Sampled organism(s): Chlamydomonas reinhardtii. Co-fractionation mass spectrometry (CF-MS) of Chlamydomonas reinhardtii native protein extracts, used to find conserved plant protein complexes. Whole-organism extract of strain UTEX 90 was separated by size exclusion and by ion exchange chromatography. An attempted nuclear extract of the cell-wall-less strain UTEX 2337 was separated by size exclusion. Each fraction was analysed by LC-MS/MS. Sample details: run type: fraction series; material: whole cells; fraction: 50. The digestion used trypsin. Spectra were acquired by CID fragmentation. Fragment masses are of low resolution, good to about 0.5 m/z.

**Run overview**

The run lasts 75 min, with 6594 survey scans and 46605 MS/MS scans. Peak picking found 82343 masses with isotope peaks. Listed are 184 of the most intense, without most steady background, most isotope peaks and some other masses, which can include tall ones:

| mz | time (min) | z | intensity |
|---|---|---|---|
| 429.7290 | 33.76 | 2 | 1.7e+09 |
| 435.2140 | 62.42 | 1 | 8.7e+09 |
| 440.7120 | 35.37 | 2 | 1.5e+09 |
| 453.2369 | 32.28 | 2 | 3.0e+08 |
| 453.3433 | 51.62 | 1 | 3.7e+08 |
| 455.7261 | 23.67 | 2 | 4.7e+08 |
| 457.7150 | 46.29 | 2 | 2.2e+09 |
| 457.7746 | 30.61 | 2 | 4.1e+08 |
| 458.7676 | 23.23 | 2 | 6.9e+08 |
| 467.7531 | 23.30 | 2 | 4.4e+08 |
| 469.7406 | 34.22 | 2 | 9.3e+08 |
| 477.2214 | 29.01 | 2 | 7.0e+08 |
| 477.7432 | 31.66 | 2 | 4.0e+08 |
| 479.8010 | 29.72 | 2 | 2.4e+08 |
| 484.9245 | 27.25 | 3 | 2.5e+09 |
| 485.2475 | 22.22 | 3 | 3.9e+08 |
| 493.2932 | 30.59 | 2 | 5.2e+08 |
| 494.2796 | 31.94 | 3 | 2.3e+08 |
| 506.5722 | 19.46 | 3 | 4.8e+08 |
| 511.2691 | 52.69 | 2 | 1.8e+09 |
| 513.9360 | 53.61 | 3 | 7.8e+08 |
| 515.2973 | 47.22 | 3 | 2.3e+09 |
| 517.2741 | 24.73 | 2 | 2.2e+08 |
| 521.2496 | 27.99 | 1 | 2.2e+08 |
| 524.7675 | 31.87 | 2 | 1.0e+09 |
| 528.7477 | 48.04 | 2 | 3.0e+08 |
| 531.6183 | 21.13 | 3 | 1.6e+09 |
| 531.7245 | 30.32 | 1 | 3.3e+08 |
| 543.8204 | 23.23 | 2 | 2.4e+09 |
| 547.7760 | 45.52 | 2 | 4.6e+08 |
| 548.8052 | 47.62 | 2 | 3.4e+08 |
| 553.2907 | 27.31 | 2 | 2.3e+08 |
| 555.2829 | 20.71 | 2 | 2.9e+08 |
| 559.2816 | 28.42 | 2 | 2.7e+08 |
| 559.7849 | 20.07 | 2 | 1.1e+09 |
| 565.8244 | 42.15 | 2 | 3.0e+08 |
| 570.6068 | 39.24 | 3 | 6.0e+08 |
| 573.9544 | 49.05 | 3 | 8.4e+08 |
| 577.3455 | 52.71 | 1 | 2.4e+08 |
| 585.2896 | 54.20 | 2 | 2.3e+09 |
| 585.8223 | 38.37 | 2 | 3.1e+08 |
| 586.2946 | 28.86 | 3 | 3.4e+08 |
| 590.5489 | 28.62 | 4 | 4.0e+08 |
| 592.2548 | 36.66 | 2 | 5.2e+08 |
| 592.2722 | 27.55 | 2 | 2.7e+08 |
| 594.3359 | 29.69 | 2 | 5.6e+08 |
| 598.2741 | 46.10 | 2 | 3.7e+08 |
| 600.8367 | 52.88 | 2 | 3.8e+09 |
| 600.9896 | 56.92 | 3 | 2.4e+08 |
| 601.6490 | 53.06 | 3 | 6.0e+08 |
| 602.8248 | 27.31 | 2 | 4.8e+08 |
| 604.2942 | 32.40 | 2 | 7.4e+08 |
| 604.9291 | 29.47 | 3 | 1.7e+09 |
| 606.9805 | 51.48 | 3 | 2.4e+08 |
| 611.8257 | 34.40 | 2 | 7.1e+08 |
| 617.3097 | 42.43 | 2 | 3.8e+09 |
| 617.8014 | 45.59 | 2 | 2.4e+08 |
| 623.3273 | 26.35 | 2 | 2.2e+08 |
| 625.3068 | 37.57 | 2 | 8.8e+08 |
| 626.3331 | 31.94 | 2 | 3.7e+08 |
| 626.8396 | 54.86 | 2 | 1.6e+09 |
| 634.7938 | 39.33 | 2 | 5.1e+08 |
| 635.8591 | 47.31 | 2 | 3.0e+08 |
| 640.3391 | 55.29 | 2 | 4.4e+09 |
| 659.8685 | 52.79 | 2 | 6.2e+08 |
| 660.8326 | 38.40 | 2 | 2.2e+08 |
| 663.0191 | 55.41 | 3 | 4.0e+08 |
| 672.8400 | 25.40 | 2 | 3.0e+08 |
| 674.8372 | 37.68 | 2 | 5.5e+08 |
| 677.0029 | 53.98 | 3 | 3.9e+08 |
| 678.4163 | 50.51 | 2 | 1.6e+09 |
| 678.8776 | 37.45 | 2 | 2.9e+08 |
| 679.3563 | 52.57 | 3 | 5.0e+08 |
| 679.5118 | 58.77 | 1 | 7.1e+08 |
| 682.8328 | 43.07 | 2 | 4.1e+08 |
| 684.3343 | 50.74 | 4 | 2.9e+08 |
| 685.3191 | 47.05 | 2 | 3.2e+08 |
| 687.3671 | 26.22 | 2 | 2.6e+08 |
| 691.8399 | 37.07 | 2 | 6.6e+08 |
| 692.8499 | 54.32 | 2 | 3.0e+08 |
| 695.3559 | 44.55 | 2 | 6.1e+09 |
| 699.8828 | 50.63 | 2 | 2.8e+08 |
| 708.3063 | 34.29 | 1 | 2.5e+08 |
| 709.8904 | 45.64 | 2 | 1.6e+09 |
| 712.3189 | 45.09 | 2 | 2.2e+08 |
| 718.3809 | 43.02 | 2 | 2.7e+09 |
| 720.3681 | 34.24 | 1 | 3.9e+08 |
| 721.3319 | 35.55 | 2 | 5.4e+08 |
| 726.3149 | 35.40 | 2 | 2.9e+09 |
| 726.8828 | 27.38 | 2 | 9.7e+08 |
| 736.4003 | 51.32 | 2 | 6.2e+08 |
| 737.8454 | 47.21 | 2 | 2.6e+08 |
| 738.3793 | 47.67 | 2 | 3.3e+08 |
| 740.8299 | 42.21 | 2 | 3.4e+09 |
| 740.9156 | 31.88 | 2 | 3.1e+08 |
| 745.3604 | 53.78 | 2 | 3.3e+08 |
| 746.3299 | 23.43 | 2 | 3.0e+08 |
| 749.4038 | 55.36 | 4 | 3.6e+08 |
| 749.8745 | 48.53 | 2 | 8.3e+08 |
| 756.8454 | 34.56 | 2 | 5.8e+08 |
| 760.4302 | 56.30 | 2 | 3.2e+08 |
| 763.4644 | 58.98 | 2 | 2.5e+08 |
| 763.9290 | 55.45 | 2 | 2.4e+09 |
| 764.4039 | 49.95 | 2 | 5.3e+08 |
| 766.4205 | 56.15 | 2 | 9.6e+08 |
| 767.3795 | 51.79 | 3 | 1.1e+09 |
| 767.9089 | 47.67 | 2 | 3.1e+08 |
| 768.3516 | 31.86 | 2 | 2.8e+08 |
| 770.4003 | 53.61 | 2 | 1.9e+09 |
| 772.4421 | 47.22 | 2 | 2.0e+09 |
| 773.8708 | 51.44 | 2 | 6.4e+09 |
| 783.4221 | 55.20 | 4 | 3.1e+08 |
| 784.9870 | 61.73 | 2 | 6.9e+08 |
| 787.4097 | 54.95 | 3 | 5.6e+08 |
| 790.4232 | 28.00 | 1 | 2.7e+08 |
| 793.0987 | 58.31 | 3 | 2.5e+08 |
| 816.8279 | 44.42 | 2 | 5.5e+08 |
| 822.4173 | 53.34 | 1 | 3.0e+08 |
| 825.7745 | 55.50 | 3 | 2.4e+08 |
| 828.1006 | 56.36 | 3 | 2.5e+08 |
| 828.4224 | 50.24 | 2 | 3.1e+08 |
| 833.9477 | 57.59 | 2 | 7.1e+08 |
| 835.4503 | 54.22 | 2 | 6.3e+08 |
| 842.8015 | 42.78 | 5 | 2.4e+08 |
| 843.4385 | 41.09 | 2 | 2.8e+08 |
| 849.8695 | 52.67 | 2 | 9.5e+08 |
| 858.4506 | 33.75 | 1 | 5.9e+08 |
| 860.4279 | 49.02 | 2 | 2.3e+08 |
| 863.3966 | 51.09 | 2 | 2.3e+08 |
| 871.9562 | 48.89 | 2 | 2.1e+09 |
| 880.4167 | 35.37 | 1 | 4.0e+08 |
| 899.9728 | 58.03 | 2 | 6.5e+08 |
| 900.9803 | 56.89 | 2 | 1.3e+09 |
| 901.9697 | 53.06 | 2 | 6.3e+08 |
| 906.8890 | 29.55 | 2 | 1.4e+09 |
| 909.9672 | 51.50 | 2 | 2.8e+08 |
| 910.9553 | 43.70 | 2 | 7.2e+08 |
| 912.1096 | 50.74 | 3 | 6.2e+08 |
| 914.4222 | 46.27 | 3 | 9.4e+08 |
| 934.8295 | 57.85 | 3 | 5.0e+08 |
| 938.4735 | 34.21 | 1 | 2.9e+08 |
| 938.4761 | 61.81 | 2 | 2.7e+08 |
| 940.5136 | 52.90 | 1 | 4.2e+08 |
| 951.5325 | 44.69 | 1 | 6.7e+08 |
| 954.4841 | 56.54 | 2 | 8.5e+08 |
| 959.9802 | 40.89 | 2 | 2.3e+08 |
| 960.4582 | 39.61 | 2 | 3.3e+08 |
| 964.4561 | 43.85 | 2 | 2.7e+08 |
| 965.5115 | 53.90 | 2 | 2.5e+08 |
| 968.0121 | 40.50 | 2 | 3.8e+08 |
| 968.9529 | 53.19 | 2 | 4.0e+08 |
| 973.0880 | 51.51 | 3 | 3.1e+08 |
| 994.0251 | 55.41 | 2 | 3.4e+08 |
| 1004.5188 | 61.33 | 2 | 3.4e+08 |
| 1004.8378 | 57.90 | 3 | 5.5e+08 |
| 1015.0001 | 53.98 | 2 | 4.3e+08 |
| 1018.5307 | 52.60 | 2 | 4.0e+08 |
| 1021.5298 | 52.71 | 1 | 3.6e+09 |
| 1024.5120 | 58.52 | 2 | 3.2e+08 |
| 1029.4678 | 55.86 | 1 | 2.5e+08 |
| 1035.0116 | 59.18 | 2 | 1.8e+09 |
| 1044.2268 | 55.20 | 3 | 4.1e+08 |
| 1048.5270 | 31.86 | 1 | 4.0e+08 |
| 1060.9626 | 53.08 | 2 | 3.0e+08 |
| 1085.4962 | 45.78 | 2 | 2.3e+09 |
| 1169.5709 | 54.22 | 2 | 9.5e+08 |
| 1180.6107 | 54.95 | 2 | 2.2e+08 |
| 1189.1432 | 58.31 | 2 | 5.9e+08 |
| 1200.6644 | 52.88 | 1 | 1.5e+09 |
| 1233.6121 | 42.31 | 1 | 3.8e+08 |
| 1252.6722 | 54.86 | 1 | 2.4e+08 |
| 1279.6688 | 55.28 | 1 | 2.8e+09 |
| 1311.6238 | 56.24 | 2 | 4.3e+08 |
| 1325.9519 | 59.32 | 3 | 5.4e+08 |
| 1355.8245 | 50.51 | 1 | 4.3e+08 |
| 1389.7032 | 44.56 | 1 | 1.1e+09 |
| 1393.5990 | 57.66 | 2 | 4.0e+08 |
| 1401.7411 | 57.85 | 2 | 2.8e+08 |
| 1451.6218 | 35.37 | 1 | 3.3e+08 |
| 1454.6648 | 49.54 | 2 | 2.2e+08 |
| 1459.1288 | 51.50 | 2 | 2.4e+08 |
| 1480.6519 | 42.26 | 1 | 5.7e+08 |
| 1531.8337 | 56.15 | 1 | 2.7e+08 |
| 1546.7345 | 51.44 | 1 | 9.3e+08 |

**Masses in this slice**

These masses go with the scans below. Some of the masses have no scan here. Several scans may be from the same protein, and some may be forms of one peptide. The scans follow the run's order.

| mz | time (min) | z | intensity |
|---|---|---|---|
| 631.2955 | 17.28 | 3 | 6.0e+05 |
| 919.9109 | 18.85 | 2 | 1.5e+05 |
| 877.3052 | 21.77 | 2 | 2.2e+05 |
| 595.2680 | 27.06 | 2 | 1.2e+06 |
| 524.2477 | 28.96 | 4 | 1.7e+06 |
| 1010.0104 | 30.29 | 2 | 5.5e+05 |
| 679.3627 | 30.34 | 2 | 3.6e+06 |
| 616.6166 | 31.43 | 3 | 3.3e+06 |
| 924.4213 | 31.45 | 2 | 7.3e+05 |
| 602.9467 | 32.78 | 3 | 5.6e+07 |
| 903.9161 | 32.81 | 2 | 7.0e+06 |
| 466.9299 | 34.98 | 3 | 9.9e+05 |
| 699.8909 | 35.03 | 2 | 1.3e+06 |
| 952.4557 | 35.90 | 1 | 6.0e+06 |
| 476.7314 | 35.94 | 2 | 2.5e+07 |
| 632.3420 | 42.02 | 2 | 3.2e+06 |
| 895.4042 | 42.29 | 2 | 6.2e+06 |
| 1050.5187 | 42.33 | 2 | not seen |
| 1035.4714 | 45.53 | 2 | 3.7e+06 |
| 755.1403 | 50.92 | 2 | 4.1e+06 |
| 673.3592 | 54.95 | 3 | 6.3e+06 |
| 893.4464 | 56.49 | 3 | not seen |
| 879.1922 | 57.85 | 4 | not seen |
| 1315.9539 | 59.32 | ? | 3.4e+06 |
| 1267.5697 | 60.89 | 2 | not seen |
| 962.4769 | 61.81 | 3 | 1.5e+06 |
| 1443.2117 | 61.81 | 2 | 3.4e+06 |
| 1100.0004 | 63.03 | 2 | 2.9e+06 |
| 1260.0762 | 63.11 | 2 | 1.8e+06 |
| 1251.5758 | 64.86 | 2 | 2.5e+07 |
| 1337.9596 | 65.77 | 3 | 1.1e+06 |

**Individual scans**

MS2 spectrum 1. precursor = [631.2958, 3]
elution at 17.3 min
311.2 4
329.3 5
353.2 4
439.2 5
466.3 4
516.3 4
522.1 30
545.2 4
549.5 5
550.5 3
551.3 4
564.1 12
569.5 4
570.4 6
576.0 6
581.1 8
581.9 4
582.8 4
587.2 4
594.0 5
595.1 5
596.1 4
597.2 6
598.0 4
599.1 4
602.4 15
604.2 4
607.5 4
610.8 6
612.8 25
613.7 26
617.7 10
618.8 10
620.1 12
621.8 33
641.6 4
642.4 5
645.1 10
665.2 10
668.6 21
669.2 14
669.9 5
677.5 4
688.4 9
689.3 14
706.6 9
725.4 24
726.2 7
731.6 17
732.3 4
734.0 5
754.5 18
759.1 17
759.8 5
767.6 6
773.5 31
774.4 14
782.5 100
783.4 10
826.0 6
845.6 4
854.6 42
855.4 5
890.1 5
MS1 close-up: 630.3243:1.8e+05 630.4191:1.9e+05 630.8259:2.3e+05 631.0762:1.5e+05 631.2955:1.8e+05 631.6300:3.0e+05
Labelled peaks: 688.4 y6, 669.2 y12++, 782.5 y14++ +PE, 522.1 y14+++, 826.0 y15++ +S, 854.6 y16++ +G, 890.1 y17++ +A, 329.3 b4, 773.5 y14-H2O++, 311.2 b4-H2O
Hits:
- LAGSPEGETQPHPNAAC(cam)R (near certain)
From: CMP/dCMP-type deaminase domain-containing protein (CHLRE_17g728950v5, A0A2K3CQT4)

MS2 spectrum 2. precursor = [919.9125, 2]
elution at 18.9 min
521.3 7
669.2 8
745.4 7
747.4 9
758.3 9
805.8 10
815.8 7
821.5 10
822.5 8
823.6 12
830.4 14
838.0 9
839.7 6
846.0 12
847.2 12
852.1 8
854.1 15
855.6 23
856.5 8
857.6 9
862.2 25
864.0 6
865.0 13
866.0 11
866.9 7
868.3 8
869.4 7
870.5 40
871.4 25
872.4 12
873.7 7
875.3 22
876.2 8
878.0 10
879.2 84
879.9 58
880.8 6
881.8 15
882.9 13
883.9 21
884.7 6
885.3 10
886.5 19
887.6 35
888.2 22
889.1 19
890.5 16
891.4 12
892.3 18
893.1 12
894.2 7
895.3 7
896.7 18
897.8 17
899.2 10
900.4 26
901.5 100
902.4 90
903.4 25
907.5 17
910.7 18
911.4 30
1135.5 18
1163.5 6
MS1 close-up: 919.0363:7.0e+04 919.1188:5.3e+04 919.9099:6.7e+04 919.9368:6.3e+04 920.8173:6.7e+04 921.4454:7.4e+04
Labelled peaks: 521.3 y4, 830.4 y7 +HGD, 1135.5 y10 +ASM(ox), 758.3 b7-NH3, 747.4 a7
Hits:
- QNNFTVASM(ox)HGDM(ox)VQK (very likely)
From: RNA helicase (CHLRE_03g199647v5, A0A2K3DZM1)

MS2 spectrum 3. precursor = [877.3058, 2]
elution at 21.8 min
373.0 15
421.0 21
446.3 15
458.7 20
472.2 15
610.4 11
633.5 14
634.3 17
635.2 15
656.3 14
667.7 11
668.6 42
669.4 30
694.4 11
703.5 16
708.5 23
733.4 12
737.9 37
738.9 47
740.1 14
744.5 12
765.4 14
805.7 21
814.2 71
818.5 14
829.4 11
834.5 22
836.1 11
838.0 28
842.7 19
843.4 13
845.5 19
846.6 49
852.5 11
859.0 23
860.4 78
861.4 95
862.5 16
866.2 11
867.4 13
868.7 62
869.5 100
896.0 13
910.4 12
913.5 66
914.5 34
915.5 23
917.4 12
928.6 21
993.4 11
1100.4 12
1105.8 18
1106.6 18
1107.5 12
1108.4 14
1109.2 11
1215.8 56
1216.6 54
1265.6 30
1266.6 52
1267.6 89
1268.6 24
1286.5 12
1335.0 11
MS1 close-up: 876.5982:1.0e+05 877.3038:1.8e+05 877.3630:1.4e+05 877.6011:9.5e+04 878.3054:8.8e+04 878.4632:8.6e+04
Labelled peaks: -
Hits: no reliable match

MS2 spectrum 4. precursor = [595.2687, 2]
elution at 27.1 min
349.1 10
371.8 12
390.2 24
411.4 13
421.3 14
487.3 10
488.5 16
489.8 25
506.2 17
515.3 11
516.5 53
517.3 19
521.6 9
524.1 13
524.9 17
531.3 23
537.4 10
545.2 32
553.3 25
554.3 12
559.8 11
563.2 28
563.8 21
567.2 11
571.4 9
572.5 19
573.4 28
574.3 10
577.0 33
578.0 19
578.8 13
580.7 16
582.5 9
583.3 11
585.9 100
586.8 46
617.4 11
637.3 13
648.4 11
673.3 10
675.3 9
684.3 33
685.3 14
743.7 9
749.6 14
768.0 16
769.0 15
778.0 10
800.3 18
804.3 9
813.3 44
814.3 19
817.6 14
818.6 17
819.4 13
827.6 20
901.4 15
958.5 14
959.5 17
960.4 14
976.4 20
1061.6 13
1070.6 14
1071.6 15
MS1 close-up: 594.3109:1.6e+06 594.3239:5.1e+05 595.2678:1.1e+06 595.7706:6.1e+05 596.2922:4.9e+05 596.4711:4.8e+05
Labelled peaks: 390.2 y3 +SQR, 553.3 y4 +Y, 684.3 y5 +M, 813.3 y6 +E, 976.4 y7 +Y, 559.8 y9++ +AA, 506.2 b5, 637.3 b6 +M, 800.3 b7 +Y, 349.1 a4, 585.9 prec-H2O++, 554.3 y4 13C, 685.3 y5 13C, 814.3 y6 13C
Hits:
- AAAYEMYSQR (near certain)
From: Uncharacterized protein (CHLRE_08g385300v5, A8IYY9)

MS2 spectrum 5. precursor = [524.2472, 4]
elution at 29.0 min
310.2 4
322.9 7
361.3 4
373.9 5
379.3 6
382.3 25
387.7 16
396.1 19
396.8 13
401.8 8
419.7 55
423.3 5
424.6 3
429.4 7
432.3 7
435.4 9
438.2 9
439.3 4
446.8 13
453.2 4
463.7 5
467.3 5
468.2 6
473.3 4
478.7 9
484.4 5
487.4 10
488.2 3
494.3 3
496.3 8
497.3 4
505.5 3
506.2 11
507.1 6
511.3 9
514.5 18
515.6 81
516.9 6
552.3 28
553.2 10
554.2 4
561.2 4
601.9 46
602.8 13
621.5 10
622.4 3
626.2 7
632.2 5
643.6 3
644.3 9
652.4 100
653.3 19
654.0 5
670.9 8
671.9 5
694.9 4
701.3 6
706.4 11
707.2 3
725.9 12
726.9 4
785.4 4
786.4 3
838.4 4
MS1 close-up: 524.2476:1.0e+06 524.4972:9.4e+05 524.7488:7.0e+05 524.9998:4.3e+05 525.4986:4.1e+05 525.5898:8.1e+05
Labelled peaks: 552.3 y10++, 601.9 y11++ +V, 652.4 y12++ +T, 435.4 y12+++, 725.9 y13++ +F, 644.3 b5, 446.8 b7++ +FT, 496.3 b8++ +V
Hits:
- MRQNNFTVASMHGDMVQK (near certain)
From: RNA helicase (CHLRE_03g199647v5, A0A2K3DZM1)

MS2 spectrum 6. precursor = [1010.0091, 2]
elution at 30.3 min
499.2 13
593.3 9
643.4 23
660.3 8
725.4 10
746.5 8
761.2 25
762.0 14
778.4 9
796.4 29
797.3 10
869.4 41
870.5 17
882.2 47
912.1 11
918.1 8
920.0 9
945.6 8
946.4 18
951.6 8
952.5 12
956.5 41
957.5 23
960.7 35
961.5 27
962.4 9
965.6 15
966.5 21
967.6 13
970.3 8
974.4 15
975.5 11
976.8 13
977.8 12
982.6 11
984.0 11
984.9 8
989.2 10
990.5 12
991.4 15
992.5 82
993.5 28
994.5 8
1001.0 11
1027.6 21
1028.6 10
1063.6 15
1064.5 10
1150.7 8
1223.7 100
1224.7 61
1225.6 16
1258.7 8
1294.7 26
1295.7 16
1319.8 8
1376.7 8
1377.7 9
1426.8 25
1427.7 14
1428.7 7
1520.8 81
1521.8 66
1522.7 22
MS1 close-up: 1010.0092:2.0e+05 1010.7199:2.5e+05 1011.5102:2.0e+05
Labelled peaks: 643.4 y6, 869.4 y8 +PE, 956.5 y9 +S, 1027.6 y10 +A, 1223.7 y12 +PV, 1294.7 y13 +A, 1520.8 y15 +PE, 761.2 y15++, 912.1 y19++, 960.7 y20++ +P, 499.2 b6, 725.4 b8 +PE, 796.4 b9 +A, 992.5 b11 +PV, 1063.6 b12 +A, 1150.7 b13 +S, 1376.7 b15 +PE, 951.6 y20-H2O++, 778.4 b9-H2O, 974.4 b11-H2O, 1001.0 prec-H2O++, 797.3 b9 13C, 870.5 y8 13C, 957.5 y9 13C, 975.5 b11-H2O 13C, 993.5 b11 13C, 1028.6 y10 13C, 1064.5 b12 13C, 1224.7 y12 13C, 1295.7 y13 13C, 1377.7 b15 13C, 1521.8 y15 13C
Hits:
- VPSGSAPEAPVASPEPTAAQR (very likely)
From: Glucose-6-phosphate isomerase (CHLRE_03g175400v5, A8IE23)

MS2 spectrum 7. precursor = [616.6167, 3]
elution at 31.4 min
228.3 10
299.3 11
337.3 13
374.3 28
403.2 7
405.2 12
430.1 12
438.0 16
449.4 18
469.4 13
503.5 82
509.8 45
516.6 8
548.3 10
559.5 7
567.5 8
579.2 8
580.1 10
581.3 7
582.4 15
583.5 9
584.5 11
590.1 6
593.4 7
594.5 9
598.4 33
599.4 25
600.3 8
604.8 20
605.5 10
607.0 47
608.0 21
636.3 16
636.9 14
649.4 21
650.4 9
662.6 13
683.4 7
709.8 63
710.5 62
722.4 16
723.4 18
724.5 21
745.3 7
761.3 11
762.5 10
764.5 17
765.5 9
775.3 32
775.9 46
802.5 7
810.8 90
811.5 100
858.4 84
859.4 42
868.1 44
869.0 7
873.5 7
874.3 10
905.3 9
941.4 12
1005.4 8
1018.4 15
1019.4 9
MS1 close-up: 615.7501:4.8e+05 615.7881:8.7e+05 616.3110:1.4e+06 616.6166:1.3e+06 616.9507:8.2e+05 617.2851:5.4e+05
Labelled peaks: 607.0 y5, 636.3 y11++, 709.8 y12++ +F, 775.3 y13++ +M, 810.8 y14++ +A, 868.1 y15++ +N, 228.3 b2 +IN, 299.3 b3 +A, 430.1 b4 +M, 608.0 y5 13C
Hits:
- INAMFNGEHINSTEDR (very likely)
From: Glucose-6-phosphate isomerase (CHLRE_03g175400v5, A8IE23)

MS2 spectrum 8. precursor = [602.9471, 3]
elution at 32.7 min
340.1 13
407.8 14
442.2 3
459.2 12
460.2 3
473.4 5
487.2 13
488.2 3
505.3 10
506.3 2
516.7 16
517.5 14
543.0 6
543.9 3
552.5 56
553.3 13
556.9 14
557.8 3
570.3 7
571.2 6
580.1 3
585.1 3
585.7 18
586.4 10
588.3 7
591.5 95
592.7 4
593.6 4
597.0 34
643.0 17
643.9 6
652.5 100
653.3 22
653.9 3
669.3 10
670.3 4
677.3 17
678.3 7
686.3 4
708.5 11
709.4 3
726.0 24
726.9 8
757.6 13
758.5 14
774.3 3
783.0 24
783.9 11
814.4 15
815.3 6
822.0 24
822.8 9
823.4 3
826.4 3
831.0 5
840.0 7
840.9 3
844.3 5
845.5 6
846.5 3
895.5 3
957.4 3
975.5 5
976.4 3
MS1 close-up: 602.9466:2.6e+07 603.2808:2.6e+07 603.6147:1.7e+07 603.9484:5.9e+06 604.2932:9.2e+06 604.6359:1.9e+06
Compared with scan 5, the neutral mass is about 287.14 Da lighter. Recurring here: that scan's y10++, y12++ and y13++.
Labelled peaks: 505.3 y4, 677.3 y6 +GD, 814.4 y7 +H, 407.8 y7++, 473.4 y8++ +M, 516.7 y9++ +S, 552.5 y10++ +A, 652.5 y12++ +TV, 726.0 y13++ +F, 783.0 y14++ +N, 840.0 y15++ +N, 340.1 b3-NH3, 588.3 b5-NH3, 556.9 b10-H2O++, 643.0 b12-H2O++, 708.5 b13-H2O++, 822.0 b15-H2O++, 487.2 b4-NH3 or y4-H2O, 597.0 prec-H2O+++, 506.3 y4 13C, 678.3 y6 13C, 815.3 y7 13C
Hits:
- QNNFTVASMHGDMVQK (near certain)
From: RNA helicase (CHLRE_03g199647v5, A0A2K3DZM1)

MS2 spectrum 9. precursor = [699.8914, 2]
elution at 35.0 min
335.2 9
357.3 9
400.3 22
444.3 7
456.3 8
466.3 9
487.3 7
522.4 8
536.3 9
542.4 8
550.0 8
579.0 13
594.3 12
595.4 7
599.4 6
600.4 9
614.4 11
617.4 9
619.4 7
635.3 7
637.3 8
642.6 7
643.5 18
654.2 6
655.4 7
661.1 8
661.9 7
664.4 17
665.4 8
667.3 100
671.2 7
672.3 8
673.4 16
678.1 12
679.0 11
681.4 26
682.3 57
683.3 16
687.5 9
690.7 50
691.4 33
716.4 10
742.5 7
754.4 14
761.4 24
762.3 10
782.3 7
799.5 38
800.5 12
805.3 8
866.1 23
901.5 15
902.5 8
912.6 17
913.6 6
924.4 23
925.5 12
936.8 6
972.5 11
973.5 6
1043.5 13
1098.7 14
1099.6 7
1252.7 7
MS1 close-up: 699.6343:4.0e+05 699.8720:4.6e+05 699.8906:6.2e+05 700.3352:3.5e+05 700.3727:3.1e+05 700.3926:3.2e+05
Labelled peaks: 357.3 y3 +PLK, 542.4 y5 +GK, 643.5 y6 +T, 742.5 y7 +V, 799.5 y8 +G, 400.3 y8++, 912.6 y9 +L, 1098.7 y10 +W, 550.0 y10++, 614.4 y11++ +E, 487.3 b4, 600.4 b5 +L, 1252.7 b12, 690.7 prec-H2O++, 800.5 y8 13C, 913.6 y9 13C, 1099.6 y10 13C
Hits:
- NGEWLGVTGKPLK (near certain)
From: Glucose-6-phosphate isomerase (CHLRE_03g175400v5, A8IE23)

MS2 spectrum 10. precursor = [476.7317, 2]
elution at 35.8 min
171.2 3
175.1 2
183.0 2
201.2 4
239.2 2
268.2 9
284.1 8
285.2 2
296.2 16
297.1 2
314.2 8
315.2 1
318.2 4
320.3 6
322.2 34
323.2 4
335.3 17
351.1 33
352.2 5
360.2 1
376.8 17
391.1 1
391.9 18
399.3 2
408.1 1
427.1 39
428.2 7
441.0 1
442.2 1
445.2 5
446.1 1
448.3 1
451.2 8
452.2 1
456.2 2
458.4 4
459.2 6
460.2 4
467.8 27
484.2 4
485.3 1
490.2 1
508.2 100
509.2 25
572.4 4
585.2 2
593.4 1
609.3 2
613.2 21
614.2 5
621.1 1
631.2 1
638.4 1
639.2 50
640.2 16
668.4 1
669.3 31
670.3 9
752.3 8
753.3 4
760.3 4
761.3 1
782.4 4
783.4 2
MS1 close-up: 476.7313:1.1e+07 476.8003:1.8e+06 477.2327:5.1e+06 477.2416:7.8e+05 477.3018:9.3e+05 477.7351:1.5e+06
Labelled peaks: 175.1 y1 +R, 322.2 y2 +F, 451.2 y3 +E, 508.2 y4 +G, 639.2 y5 +M, 320.3 y5++, 752.3 y6 +I, 376.8 y6++, 201.2 b2 +EA, 314.2 b3 +I, 445.2 b4 +M, 296.2 b3-H2O, 427.1 b4-H2O, 484.2 b5-H2O, 613.2 b6-H2O, 760.3 b7-H2O, 467.8 prec-H2O++, 428.2 b4-H2O 13C, 446.1 b4 13C, 452.2 y3 13C, 485.3 b5-H2O 13C, 509.2 y4 13C, 614.2 b6-H2O 13C, 640.2 y5 13C, 753.3 y6 13C, 761.3 b7-H2O 13C
Hits:
- EAIMGEFR (near certain)
From: RNA helicase (CHLRE_03g199647v5, A0A2K3DZM1)

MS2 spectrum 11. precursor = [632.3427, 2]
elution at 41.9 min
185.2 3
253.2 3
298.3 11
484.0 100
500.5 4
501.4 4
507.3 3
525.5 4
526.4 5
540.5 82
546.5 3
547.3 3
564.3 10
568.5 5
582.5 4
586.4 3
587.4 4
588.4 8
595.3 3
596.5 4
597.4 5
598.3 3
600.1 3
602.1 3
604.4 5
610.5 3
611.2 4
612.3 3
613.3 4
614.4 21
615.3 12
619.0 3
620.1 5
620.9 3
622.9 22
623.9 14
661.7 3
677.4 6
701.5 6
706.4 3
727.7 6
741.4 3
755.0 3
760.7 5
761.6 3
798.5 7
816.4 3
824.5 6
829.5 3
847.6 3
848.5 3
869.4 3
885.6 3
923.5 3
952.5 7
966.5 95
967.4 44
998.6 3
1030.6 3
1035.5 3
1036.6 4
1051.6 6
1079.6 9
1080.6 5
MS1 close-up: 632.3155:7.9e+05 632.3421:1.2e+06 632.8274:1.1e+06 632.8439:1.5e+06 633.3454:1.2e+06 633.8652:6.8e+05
Labelled peaks: 546.5 y5, 706.4 y6 +C(cam), 869.4 y7 +Y, 966.5 y8 +P, 484.0 y8++, 1079.6 y9 +L, 540.5 y9++, 185.2 b2 +AI, 298.3 b3 +L, 1030.6 b9, 829.5 b7-NH3, 967.4 y8 13C, 1080.6 y9 13C
Hits:
- AILPYC(cam)QALSK (very likely)
From: Glucose-6-phosphate isomerase (CHLRE_03g175400v5, A8IE23)

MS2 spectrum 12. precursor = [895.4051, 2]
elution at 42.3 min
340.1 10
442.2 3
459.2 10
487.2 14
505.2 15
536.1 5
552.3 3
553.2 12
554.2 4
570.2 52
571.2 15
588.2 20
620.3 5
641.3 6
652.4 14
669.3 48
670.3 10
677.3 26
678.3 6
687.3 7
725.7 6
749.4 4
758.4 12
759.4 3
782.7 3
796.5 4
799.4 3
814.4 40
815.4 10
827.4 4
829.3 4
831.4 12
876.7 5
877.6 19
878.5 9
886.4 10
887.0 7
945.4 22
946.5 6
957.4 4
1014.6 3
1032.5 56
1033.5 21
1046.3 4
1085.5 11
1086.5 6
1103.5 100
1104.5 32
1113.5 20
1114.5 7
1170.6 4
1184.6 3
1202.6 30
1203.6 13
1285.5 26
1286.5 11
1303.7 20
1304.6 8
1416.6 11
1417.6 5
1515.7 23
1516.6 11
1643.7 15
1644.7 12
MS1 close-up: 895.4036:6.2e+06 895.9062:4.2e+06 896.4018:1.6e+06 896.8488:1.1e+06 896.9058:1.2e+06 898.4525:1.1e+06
Relative to scan 8, the neutral mass is about 17.02 Da lighter. Recurring here: that scan's y4, y6, y7, y10++ and y12++.
Labelled peaks: 505.2 y4, 620.3 y5 +D, 677.3 y6 +G, 814.4 y7 +H, 945.4 y8 +M, 1032.5 y9 +S, 1103.5 y10 +A, 552.3 y10++, 1202.6 y11 +V, 1303.7 y12 +T, 652.4 y12++, 340.1 b3 +(pyro)-QNN, 487.2 b4 +F, 588.2 b5 +T, 687.3 b6 +V, 758.4 b7 +A, 1113.5 b10 +SMH, 1170.6 b11 +G, 1285.5 b12 +D, 1416.6 b13 +M, 1515.7 b14 +V, 1643.7 b15 +Q, 796.5 y7-H2O, 1014.6 y9-H2O, 1184.6 y11-H2O, 570.2 b5-H2O, 669.3 b6-H2O, 827.4 b8-H2O, 459.2 a4, 1085.5 y10-H2O or a10, 886.4 prec-H2O++, 678.3 y6 13C, 759.4 b7 13C, 815.4 y7 13C, 946.5 y8 13C, 1033.5 y9 13C, 1104.5 y10 13C, 1114.5 b10 13C, 1203.6 y11 13C, 1286.5 b12 13C, 1304.6 y12 13C, 1417.6 b13 13C, 1516.6 b14 13C, 1644.7 b15 13C
Hits:
- (pyro)-QNNFTVASMHGDMVQK (near certain)
From: RNA helicase (CHLRE_03g199647v5, A0A2K3DZM1)

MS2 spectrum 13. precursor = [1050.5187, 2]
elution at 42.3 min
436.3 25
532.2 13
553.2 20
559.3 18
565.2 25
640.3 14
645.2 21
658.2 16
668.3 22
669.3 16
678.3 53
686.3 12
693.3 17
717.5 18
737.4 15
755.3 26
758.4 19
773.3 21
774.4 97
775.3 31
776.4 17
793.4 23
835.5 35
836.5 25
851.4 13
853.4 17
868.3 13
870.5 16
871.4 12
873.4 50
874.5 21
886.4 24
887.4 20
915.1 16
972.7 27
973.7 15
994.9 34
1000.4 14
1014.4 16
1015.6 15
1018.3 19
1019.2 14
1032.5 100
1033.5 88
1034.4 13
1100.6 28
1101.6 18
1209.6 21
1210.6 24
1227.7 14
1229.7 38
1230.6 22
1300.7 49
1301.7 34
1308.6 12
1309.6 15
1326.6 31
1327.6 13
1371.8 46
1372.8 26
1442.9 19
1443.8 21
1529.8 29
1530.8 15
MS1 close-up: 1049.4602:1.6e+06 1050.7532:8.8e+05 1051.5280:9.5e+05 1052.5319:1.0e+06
Labelled peaks: 717.5 y7, 774.4 y8 +G, 873.4 y9 +V, 972.7 y10 +V, 1100.6 y11 +Q, 1229.7 y12 +E, 1300.7 y13 +A, 1371.8 y14 +A, 1442.9 y15 +A, 1529.8 y16 +S, 658.2 b7, 871.4 b10 +AAA, 1000.4 b11 +E, 1326.6 b14 +QVV, 553.2 b6-H2O, 640.3 b7-H2O, 853.4 b10-H2O, 1209.6 b13-H2O, 1210.6 b13-NH3, 1308.6 b14-H2O, 1309.6 b14-NH3, 775.3 y8 13C, 874.5 y9 13C, 973.7 y10 13C, 1101.6 y11 13C, 1230.6 y12 13C, 1301.7 y13 13C, 1327.6 b14 13C, 1372.8 y14 13C, 1443.8 y15 13C, 1530.8 y16 13C
Hits:
- EGAGQQSAAAEQVVGSEAALAR (very likely)
From: Uncharacterized protein (CHLRE_08g385300v5, A8IYY9)

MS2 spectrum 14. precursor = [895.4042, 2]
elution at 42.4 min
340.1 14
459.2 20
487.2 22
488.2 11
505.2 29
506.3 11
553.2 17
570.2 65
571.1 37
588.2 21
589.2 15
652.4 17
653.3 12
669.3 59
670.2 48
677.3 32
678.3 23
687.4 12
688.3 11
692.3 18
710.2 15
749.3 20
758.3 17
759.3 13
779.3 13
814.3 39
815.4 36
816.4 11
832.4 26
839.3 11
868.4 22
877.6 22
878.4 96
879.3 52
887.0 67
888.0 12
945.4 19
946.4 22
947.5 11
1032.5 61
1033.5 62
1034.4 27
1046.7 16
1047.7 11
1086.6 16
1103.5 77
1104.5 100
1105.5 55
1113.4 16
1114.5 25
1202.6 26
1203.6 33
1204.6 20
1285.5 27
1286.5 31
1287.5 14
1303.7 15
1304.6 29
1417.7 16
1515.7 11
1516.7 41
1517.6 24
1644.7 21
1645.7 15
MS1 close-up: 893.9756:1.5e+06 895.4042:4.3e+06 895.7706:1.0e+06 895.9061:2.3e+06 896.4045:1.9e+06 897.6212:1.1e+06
The same precursor as scan 12 and at about the same time. The peaks in common include scan 12's y6, y7, y8, y9, y10, y11, y12 and y12++.
Labelled peaks: 505.2 y4, 677.3 y6 +GD, 814.3 y7 +H, 945.4 y8 +M, 1032.5 y9 +S, 1103.5 y10 +A, 1202.6 y11 +V, 1303.7 y12 +T, 652.4 y12++, 340.1 b3 +(pyro)-QNN, 487.2 b4 +F, 588.2 b5 +T, 687.4 b6 +V, 758.3 b7 +A, 1113.4 b10 +SMH, 1285.5 b12 +GD, 1515.7 b14 +MV, 1286.5 y12-NH3, 570.2 b5-H2O, 669.3 b6-H2O, 459.2 a4, 506.3 y4 13C, 1287.5 y12-NH3 13C
Hits:
- (pyro)-QNNFTVASMHGDMVQK (near certain)
From: RNA helicase (CHLRE_03g199647v5, A0A2K3DZM1)

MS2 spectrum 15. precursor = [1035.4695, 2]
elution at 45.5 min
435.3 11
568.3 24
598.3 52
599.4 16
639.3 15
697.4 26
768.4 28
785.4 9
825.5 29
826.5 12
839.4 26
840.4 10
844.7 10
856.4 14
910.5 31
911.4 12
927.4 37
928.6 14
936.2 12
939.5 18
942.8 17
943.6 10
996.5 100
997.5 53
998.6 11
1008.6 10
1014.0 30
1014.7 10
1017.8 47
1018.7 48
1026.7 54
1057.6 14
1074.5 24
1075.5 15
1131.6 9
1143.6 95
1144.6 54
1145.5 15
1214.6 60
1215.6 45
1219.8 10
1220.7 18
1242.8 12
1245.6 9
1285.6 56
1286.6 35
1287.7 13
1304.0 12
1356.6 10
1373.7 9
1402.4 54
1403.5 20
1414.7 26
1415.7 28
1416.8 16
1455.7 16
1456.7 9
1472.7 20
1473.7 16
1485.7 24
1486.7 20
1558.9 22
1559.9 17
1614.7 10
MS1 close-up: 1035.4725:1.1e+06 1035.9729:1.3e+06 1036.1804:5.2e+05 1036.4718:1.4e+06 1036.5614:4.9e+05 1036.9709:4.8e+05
Labelled peaks: 435.3 y3 +MER, 598.3 y4 +Y, 697.4 y5 +V, 825.5 y7 +GA, 939.5 y8 +N, 996.5 y9 +G, 1143.6 y10 +F, 1214.6 y11 +A, 1285.6 y12 +A, 1414.7 y13 +E, 1485.7 y14 +A, 1614.7 y15 +E, 936.2 y17++ +QQ, 785.4 b7, 856.4 b8 +A, 927.4 b9 +A, 1074.5 b10 +F, 1131.6 b11 +G, 1245.6 b12 +N, 1373.7 b14 +GA, 1472.7 b15 +V, 568.3 b5-NH3, 639.3 b6-NH3, 839.4 b8-NH3, 910.5 b9-NH3, 1057.6 b10-NH3, 1356.6 b14-NH3, 1455.7 b15-NH3, 768.4 b7-NH3 or y6, 1026.7 prec-H2O++, 599.4 y4 13C, 826.5 y7 13C, 840.4 b8-NH3 13C, 911.4 b9-NH3 13C, 928.6 b9 13C, 997.5 y9 13C, 1075.5 b10 13C, 1144.6 y10 13C, 1215.6 y11 13C, 1286.6 y12 13C, 1415.7 y13 13C, 1456.7 b15-NH3 13C, 1473.7 b15 13C, 1486.7 y14 13C
Hits:
- QAQQEAEAAFGNGAVYMER (near certain)
From: Biotin carboxylase (CHLRE_08g359350v5, A0A2K3DGE7)

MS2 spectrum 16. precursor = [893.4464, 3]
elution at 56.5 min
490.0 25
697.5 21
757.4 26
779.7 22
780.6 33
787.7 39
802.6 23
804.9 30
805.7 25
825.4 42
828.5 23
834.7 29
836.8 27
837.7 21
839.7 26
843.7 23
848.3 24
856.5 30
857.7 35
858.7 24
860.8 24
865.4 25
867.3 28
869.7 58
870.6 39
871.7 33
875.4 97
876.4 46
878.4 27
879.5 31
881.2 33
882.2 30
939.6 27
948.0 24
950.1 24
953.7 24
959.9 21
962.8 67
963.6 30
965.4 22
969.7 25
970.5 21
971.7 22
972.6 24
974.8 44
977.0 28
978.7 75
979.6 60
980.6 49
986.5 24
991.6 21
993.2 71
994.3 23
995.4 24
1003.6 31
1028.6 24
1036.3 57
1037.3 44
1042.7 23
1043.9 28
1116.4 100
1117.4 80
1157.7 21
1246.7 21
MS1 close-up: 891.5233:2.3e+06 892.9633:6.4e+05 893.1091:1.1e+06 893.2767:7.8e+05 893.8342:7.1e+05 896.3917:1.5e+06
Labelled peaks: 697.5 y7, 978.7 y10 +PAI, 490.0 y10++, 804.9 y17++, 869.7 y18++ +E, 962.8 y19++ +W, 1036.3 y20++ +F, 1116.4 y21++ +C(cam), 939.6 b7, 979.6 y10 13C
Hits:
- GFLQC(cam)FWEC(cam)GGTLAAPAIASGVVHK selected as M+2 (very likely)
From: CMP/dCMP-type deaminase domain-containing protein (CHLRE_17g728950v5, A0A2K3CQT4)

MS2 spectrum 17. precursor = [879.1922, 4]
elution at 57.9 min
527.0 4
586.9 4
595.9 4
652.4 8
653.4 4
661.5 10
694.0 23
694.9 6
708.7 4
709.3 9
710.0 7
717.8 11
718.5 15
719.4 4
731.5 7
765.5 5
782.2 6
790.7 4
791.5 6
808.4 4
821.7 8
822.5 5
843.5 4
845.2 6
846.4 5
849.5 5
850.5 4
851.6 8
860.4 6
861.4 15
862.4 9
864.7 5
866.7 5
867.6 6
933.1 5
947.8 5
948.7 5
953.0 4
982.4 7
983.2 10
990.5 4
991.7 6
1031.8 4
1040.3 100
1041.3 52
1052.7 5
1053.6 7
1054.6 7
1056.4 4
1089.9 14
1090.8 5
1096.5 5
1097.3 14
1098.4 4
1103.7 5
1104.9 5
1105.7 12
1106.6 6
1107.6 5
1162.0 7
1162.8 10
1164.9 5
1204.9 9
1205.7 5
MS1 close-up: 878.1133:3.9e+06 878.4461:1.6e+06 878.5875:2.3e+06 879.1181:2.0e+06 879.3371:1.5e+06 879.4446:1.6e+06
Labelled peaks: 1040.3 y18++, 694.0 y18+++, 1089.9 y29+++, 990.5 b9, 717.8 b13++, 661.5 b12++ or y17+++
Hits:
- VFTGNRPSMSIMLPSC(cam)TAYTVGQLLAIYEHR selected as M+1 (likely)
- VFTGN(deam)RPSMSIMLPSC(cam)TAYTVGQLLAIYEHR (long shot)
Deamidation and a 13C precursor both add about 1 Da.
From: Glucose-6-phosphate isomerase (CHLRE_03g175400v5, A8IE23), if the peptide is right

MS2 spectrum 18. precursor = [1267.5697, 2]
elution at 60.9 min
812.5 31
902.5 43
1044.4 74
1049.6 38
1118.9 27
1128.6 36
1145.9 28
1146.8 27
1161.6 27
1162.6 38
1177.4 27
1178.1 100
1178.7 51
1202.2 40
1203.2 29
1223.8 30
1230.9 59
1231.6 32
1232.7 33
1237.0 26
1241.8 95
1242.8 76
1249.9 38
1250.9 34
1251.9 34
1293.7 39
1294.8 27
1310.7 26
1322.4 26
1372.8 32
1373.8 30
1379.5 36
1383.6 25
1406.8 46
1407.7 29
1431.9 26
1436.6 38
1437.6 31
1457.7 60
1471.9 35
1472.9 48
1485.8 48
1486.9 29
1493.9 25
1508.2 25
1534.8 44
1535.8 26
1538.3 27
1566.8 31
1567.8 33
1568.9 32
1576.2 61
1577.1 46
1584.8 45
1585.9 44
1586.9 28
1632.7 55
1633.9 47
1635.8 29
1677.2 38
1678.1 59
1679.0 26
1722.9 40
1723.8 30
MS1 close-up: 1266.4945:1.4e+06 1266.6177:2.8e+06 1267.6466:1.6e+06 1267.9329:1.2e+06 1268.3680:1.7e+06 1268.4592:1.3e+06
Labelled peaks: 902.5 y8, 1049.6 y9 +M(ox), 1178.7 y10 +E, 1293.7 y11 +D, 1406.8 y12 +I, 1534.8 y13 +Q, 1635.8 y14 +T, 1722.9 y15 +S, 812.5 b6, 1128.6 b9 +STQ, 1241.8 b10 +I, 1485.8 b12 +DE, 1632.7 b13 +M(ox), 1161.6 y10-NH3, 1242.8 b10 13C, 1294.8 y11 13C, 1407.7 y12 13C, 1486.9 b12 13C, 1535.8 y13 13C, 1633.9 b13 13C, 1723.8 y15 13C
Hits:
- DIEQYYSTQIDEM(ox)PM(ox)NVAELI (very likely)
From: RNA helicase (CHLRE_03g199647v5, A0A2K3DZM1)

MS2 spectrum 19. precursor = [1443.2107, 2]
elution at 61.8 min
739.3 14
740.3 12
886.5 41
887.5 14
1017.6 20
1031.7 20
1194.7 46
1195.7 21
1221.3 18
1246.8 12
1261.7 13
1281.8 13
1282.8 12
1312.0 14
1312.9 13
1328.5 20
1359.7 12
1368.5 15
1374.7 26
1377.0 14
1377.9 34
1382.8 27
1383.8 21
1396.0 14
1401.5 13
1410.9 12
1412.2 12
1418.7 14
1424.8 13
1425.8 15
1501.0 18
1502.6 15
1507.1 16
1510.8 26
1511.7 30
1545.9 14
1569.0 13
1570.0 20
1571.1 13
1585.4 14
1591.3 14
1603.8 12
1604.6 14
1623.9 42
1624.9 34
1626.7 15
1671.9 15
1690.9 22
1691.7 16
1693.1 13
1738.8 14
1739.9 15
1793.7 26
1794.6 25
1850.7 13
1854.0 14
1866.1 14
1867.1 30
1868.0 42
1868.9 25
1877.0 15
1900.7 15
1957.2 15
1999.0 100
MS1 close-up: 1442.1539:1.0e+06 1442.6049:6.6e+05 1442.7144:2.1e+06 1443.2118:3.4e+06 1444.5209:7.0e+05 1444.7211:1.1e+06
Labelled peaks: 886.5 y8, 1017.6 y9 +M, 1261.7 y11 +DE, 1374.7 y12 +I, 1603.8 y14 +TQ, 1690.9 y15 +S, 1854.0 y16 +Y, 1031.7 b8, 1194.7 b9 +Y, 1281.8 b10 +S, 1382.8 b11 +T, 1510.8 b12 +Q, 1623.9 b13 +I, 1738.8 b14 +D, 1868.0 b15 +E, 1999.0 b16 +M, 887.5 y8 13C, 1195.7 b9 13C, 1282.8 b10 13C, 1383.8 b11 13C, 1511.7 b12 13C, 1604.6 y14 13C, 1624.9 b13 13C, 1691.7 y15 13C, 1739.9 b14 13C, 1868.9 b15 13C
Hits:
- ILRDIEQYYSTQIDEMPMNVAELI selected as M+1 (very likely)
From: RNA helicase (CHLRE_03g199647v5, A0A2K3DZM1)

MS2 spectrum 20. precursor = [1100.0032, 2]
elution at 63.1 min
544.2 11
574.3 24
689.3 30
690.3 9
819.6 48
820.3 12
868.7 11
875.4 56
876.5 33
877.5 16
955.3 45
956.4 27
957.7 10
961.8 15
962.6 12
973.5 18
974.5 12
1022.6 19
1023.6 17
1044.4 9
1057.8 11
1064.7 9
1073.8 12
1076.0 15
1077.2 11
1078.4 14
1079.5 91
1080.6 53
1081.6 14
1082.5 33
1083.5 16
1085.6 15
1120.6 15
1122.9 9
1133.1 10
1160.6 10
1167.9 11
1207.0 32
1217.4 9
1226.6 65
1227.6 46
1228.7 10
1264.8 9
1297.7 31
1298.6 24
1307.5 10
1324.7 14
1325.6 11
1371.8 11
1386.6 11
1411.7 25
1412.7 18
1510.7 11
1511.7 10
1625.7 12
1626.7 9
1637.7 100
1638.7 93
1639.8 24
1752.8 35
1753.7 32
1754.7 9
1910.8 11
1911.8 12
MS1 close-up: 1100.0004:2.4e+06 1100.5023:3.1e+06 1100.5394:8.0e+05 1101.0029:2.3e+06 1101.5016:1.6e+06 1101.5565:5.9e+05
Labelled peaks: 574.3 y5, 689.3 y6 +D, 875.4 y7 +W, 1022.6 y8 +F, 1079.5 y9 +G, 1226.6 y10 +F, 1297.7 y11 +A, 1411.7 y12 +N, 1637.7 y14 +PE, 819.6 y14++, 1752.8 y15 +D, 973.5 b9, 1120.6 b10 +F, 1324.7 b12 +GF, 1510.7 b13 +W, 1625.7 b14 +D, 1910.8 b16 +WV, 544.2 b5-H2O, 1160.6 b11-NH3, 1307.5 b12-NH3, 690.3 y6 13C, 876.5 y7 13C, 974.5 b9 13C, 1080.6 y9 13C, 1227.6 y10 13C, 1298.6 y11 13C, 1325.6 b12 13C, 1412.7 y12 13C, 1511.7 b13 13C, 1626.7 b14 13C, 1638.7 y14 13C, 1753.7 y15 13C, 1911.8 b16 13C
Hits:
- EFGIDPENAFGFWDWVGGR (near certain)
From: Glucose-6-phosphate isomerase (CHLRE_03g175400v5, A8IE23)

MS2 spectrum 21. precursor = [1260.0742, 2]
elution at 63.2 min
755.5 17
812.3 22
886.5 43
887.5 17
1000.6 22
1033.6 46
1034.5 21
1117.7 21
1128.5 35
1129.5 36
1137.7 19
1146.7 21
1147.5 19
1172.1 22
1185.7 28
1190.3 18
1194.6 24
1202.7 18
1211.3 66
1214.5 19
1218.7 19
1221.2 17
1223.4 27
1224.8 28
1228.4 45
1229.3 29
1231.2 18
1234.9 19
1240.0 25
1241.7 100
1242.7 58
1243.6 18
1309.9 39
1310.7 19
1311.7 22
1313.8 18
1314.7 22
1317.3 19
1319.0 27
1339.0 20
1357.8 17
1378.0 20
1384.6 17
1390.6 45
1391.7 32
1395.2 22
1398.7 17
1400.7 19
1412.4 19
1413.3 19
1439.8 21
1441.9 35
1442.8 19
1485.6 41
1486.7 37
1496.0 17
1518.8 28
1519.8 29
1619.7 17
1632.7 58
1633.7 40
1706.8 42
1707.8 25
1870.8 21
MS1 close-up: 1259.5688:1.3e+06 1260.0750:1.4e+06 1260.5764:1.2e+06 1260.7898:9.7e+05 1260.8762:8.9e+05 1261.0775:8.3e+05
Labelled peaks: 886.5 y8, 1033.6 y9 +M(ox), 1390.6 y12 +IDE, 1518.8 y13 +Q, 1619.7 y14 +T, 1706.8 y15 +S, 812.3 b6, 1000.6 b8 +ST, 1128.5 b9 +Q, 1241.7 b10 +I, 1485.6 b12 +DE, 1632.7 b13 +M(ox), 887.5 y8 13C, 1034.5 y9 13C, 1242.7 b10 13C, 1391.7 y12 13C, 1486.7 b12 13C, 1519.8 y13 13C, 1633.7 b13 13C, 1707.8 y15 13C
Hits:
- DIEQYYSTQIDEM(ox)PMNVAELI selected as M+1 (very likely)
From: RNA helicase (CHLRE_03g199647v5, A0A2K3DZM1)

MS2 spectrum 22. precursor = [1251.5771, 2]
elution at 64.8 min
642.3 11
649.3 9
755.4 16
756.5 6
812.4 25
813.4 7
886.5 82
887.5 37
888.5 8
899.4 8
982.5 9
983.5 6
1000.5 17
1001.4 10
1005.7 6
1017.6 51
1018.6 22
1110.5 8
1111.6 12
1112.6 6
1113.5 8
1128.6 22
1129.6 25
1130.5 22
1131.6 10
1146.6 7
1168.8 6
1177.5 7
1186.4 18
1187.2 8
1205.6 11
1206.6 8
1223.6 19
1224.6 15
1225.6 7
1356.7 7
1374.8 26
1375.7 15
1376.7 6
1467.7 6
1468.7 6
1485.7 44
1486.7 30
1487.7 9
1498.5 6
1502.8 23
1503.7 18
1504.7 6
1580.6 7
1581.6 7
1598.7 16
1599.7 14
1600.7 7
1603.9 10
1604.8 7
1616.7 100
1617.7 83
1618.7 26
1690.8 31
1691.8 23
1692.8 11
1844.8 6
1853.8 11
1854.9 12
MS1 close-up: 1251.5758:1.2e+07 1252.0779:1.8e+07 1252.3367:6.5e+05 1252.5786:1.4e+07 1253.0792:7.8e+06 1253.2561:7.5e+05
Against scan 18, the neutral mass is about 31.99 Da lighter. Shared peaks include scan 18's b6 and b12. Moved by the same mass: that scan's y9 to 1017.6, y10 to 1146.6, y12 to 1374.8, y13 to 1502.8, y14 to 1603.9.
Labelled peaks: 886.5 y8, 1017.6 y9 +M, 1146.6 y10 +E, 1374.8 y12 +ID, 1502.8 y13 +Q, 1603.9 y14 +T, 1690.8 y15 +S, 1853.8 y16 +Y, 649.3 b5, 812.4 b6 +Y, 899.4 b7 +S, 1000.5 b8 +T, 1485.7 b12, 1616.7 b13 +M, 1844.8 b15 +PM, 982.5 b8-H2O, 1110.5 b9-H2O, 1111.6 b9-NH3, 1223.6 b10-H2O, 1467.7 b12-H2O, 1468.7 b12-NH3, 1598.7 b13-H2O, 1128.6 b9 or y10-H2O, 813.4 b6 13C, 887.5 y8 13C, 1001.4 b8 13C, 1018.6 y9 13C, 1112.6 b9-NH3 13C, 1375.7 y12 13C, 1486.7 b12 13C, 1503.7 y13 13C, 1604.8 y14 13C, 1617.7 b13 13C, 1691.8 y15 13C, 1854.9 y16 13C
Hits:
- DIEQYYSTQIDEMPMNVAELI (very likely)
From: RNA helicase (CHLRE_03g199647v5, A0A2K3DZM1)

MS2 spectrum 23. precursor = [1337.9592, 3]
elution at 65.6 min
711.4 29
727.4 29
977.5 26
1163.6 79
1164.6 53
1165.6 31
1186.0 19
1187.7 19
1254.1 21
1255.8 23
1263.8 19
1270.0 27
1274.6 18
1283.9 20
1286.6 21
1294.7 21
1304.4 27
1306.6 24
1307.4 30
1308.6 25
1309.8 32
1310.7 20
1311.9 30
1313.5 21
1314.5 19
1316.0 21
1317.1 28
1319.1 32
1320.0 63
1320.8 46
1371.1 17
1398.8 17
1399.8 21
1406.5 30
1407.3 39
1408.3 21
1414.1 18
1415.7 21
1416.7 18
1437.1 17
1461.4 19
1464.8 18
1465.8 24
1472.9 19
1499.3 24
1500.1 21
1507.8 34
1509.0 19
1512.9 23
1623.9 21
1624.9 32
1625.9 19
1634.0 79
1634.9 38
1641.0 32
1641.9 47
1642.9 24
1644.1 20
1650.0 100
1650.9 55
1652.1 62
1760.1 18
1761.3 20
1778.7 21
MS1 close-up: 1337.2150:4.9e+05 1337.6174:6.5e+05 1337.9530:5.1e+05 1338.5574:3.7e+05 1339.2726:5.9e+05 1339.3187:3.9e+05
Labelled peaks: -
Hits: no confident match

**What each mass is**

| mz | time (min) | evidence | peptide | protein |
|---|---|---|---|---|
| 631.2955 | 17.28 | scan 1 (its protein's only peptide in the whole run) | LAGSPEGETQPHPNAAC(cam)R | CMP/dCMP-type deaminase domain-containing protein (A0A2K3CQT4) (rests on one peptide) |
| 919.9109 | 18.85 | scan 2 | QNNFTVASM(ox)HGDM(ox)VQK | RNA helicase (A0A2K3DZM1) |
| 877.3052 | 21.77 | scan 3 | unknown | - |
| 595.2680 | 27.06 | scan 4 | AAAYEMYSQR | Uncharacterized protein (A8IYY9) |
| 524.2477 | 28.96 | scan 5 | MRQNNFTVASMHGDMVQK | RNA helicase (A0A2K3DZM1) |
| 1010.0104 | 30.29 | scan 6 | VPSGSAPEAPVASPEPTAAQR | Glucose-6-phosphate isomerase (A8IE23) |
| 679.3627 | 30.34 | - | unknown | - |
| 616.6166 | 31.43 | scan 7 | INAMFNGEHINSTEDR | Glucose-6-phosphate isomerase (A8IE23) |
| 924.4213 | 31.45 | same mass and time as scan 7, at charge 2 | INAMFNGEHINSTEDR | Glucose-6-phosphate isomerase (A8IE23) |
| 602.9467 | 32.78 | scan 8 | QNNFTVASMHGDMVQK | RNA helicase (A0A2K3DZM1) |
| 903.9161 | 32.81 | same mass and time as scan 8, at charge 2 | QNNFTVASMHGDMVQK | RNA helicase (A0A2K3DZM1) |
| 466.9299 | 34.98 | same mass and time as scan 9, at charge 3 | NGEWLGVTGKPLK | Glucose-6-phosphate isomerase (A8IE23) |
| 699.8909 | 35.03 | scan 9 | NGEWLGVTGKPLK | Glucose-6-phosphate isomerase (A8IE23) |
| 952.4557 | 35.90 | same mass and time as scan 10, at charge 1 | EAIMGEFR | RNA helicase (A0A2K3DZM1) |
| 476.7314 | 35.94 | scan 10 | EAIMGEFR | RNA helicase (A0A2K3DZM1) |
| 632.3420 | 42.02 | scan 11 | AILPYC(cam)QALSK | Glucose-6-phosphate isomerase (A8IE23) |
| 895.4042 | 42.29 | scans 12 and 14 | (pyro)-QNNFTVASMHGDMVQK | RNA helicase (A0A2K3DZM1) |
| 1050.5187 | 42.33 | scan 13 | EGAGQQSAAAEQVVGSEAALAR | Uncharacterized protein (A8IYY9) |
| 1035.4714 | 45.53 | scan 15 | QAQQEAEAAFGNGAVYMER | Biotin carboxylase (A0A2K3DGE7) |
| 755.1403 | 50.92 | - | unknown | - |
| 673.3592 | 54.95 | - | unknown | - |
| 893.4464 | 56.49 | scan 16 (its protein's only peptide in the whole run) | GFLQC(cam)FWEC(cam)GGTLAAPAIASGVVHK selected as M+2 | CMP/dCMP-type deaminase domain-containing protein (A0A2K3CQT4) (rests on one peptide) |
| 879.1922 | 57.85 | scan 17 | VFTGNRPSMSIMLPSC(cam)TAYTVGQLLAIYEHR selected as M+1 (uncertain) | Glucose-6-phosphate isomerase (A8IE23), if the peptide is right |
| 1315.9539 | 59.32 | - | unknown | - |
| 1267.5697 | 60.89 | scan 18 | DIEQYYSTQIDEM(ox)PM(ox)NVAELI | RNA helicase (A0A2K3DZM1) |
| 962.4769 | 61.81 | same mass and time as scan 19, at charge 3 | ILRDIEQYYSTQIDEMPMNVAELI selected as M+1 | RNA helicase (A0A2K3DZM1) |
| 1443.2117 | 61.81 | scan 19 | ILRDIEQYYSTQIDEMPMNVAELI selected as M+1 | RNA helicase (A0A2K3DZM1) |
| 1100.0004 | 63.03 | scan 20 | EFGIDPENAFGFWDWVGGR | Glucose-6-phosphate isomerase (A8IE23) |
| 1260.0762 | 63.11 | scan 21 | DIEQYYSTQIDEM(ox)PMNVAELI selected as M+1 | RNA helicase (A0A2K3DZM1) |
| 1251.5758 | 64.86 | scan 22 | DIEQYYSTQIDEMPMNVAELI | RNA helicase (A0A2K3DZM1) |
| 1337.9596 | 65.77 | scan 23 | unknown | - |

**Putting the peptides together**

- Scans 1 and 16: 2 peptides of CMP/dCMP-type deaminase domain-containing protein (CHLRE_17g728950v5, A0A2K3CQT4). These scans cover residues 56-73 and 426-450 of its 889 residues.
- Scans 2, 5, 8, 10, 12, 14, 18, 19, 21 and 22: 5 peptides of RNA helicase (CHLRE_03g199647v5, A0A2K3DZM1). These scans cover residues 285-302, 305-312 and 376-399 of its 399 residues.
- Scans 4 and 13: 2 peptides of Uncharacterized protein (CHLRE_08g385300v5, A8IYY9). These scans cover residues 315-324 and 413-434 of its 468 residues.
- Scans 6, 7, 9, 11 and 20: 5 peptides of Glucose-6-phosphate isomerase (CHLRE_03g175400v5, A8IE23). These scans cover residues 32-52, 146-161, 203-215, 324-342 and 407-417 of its 646 residues. Scan 17 may belong here too.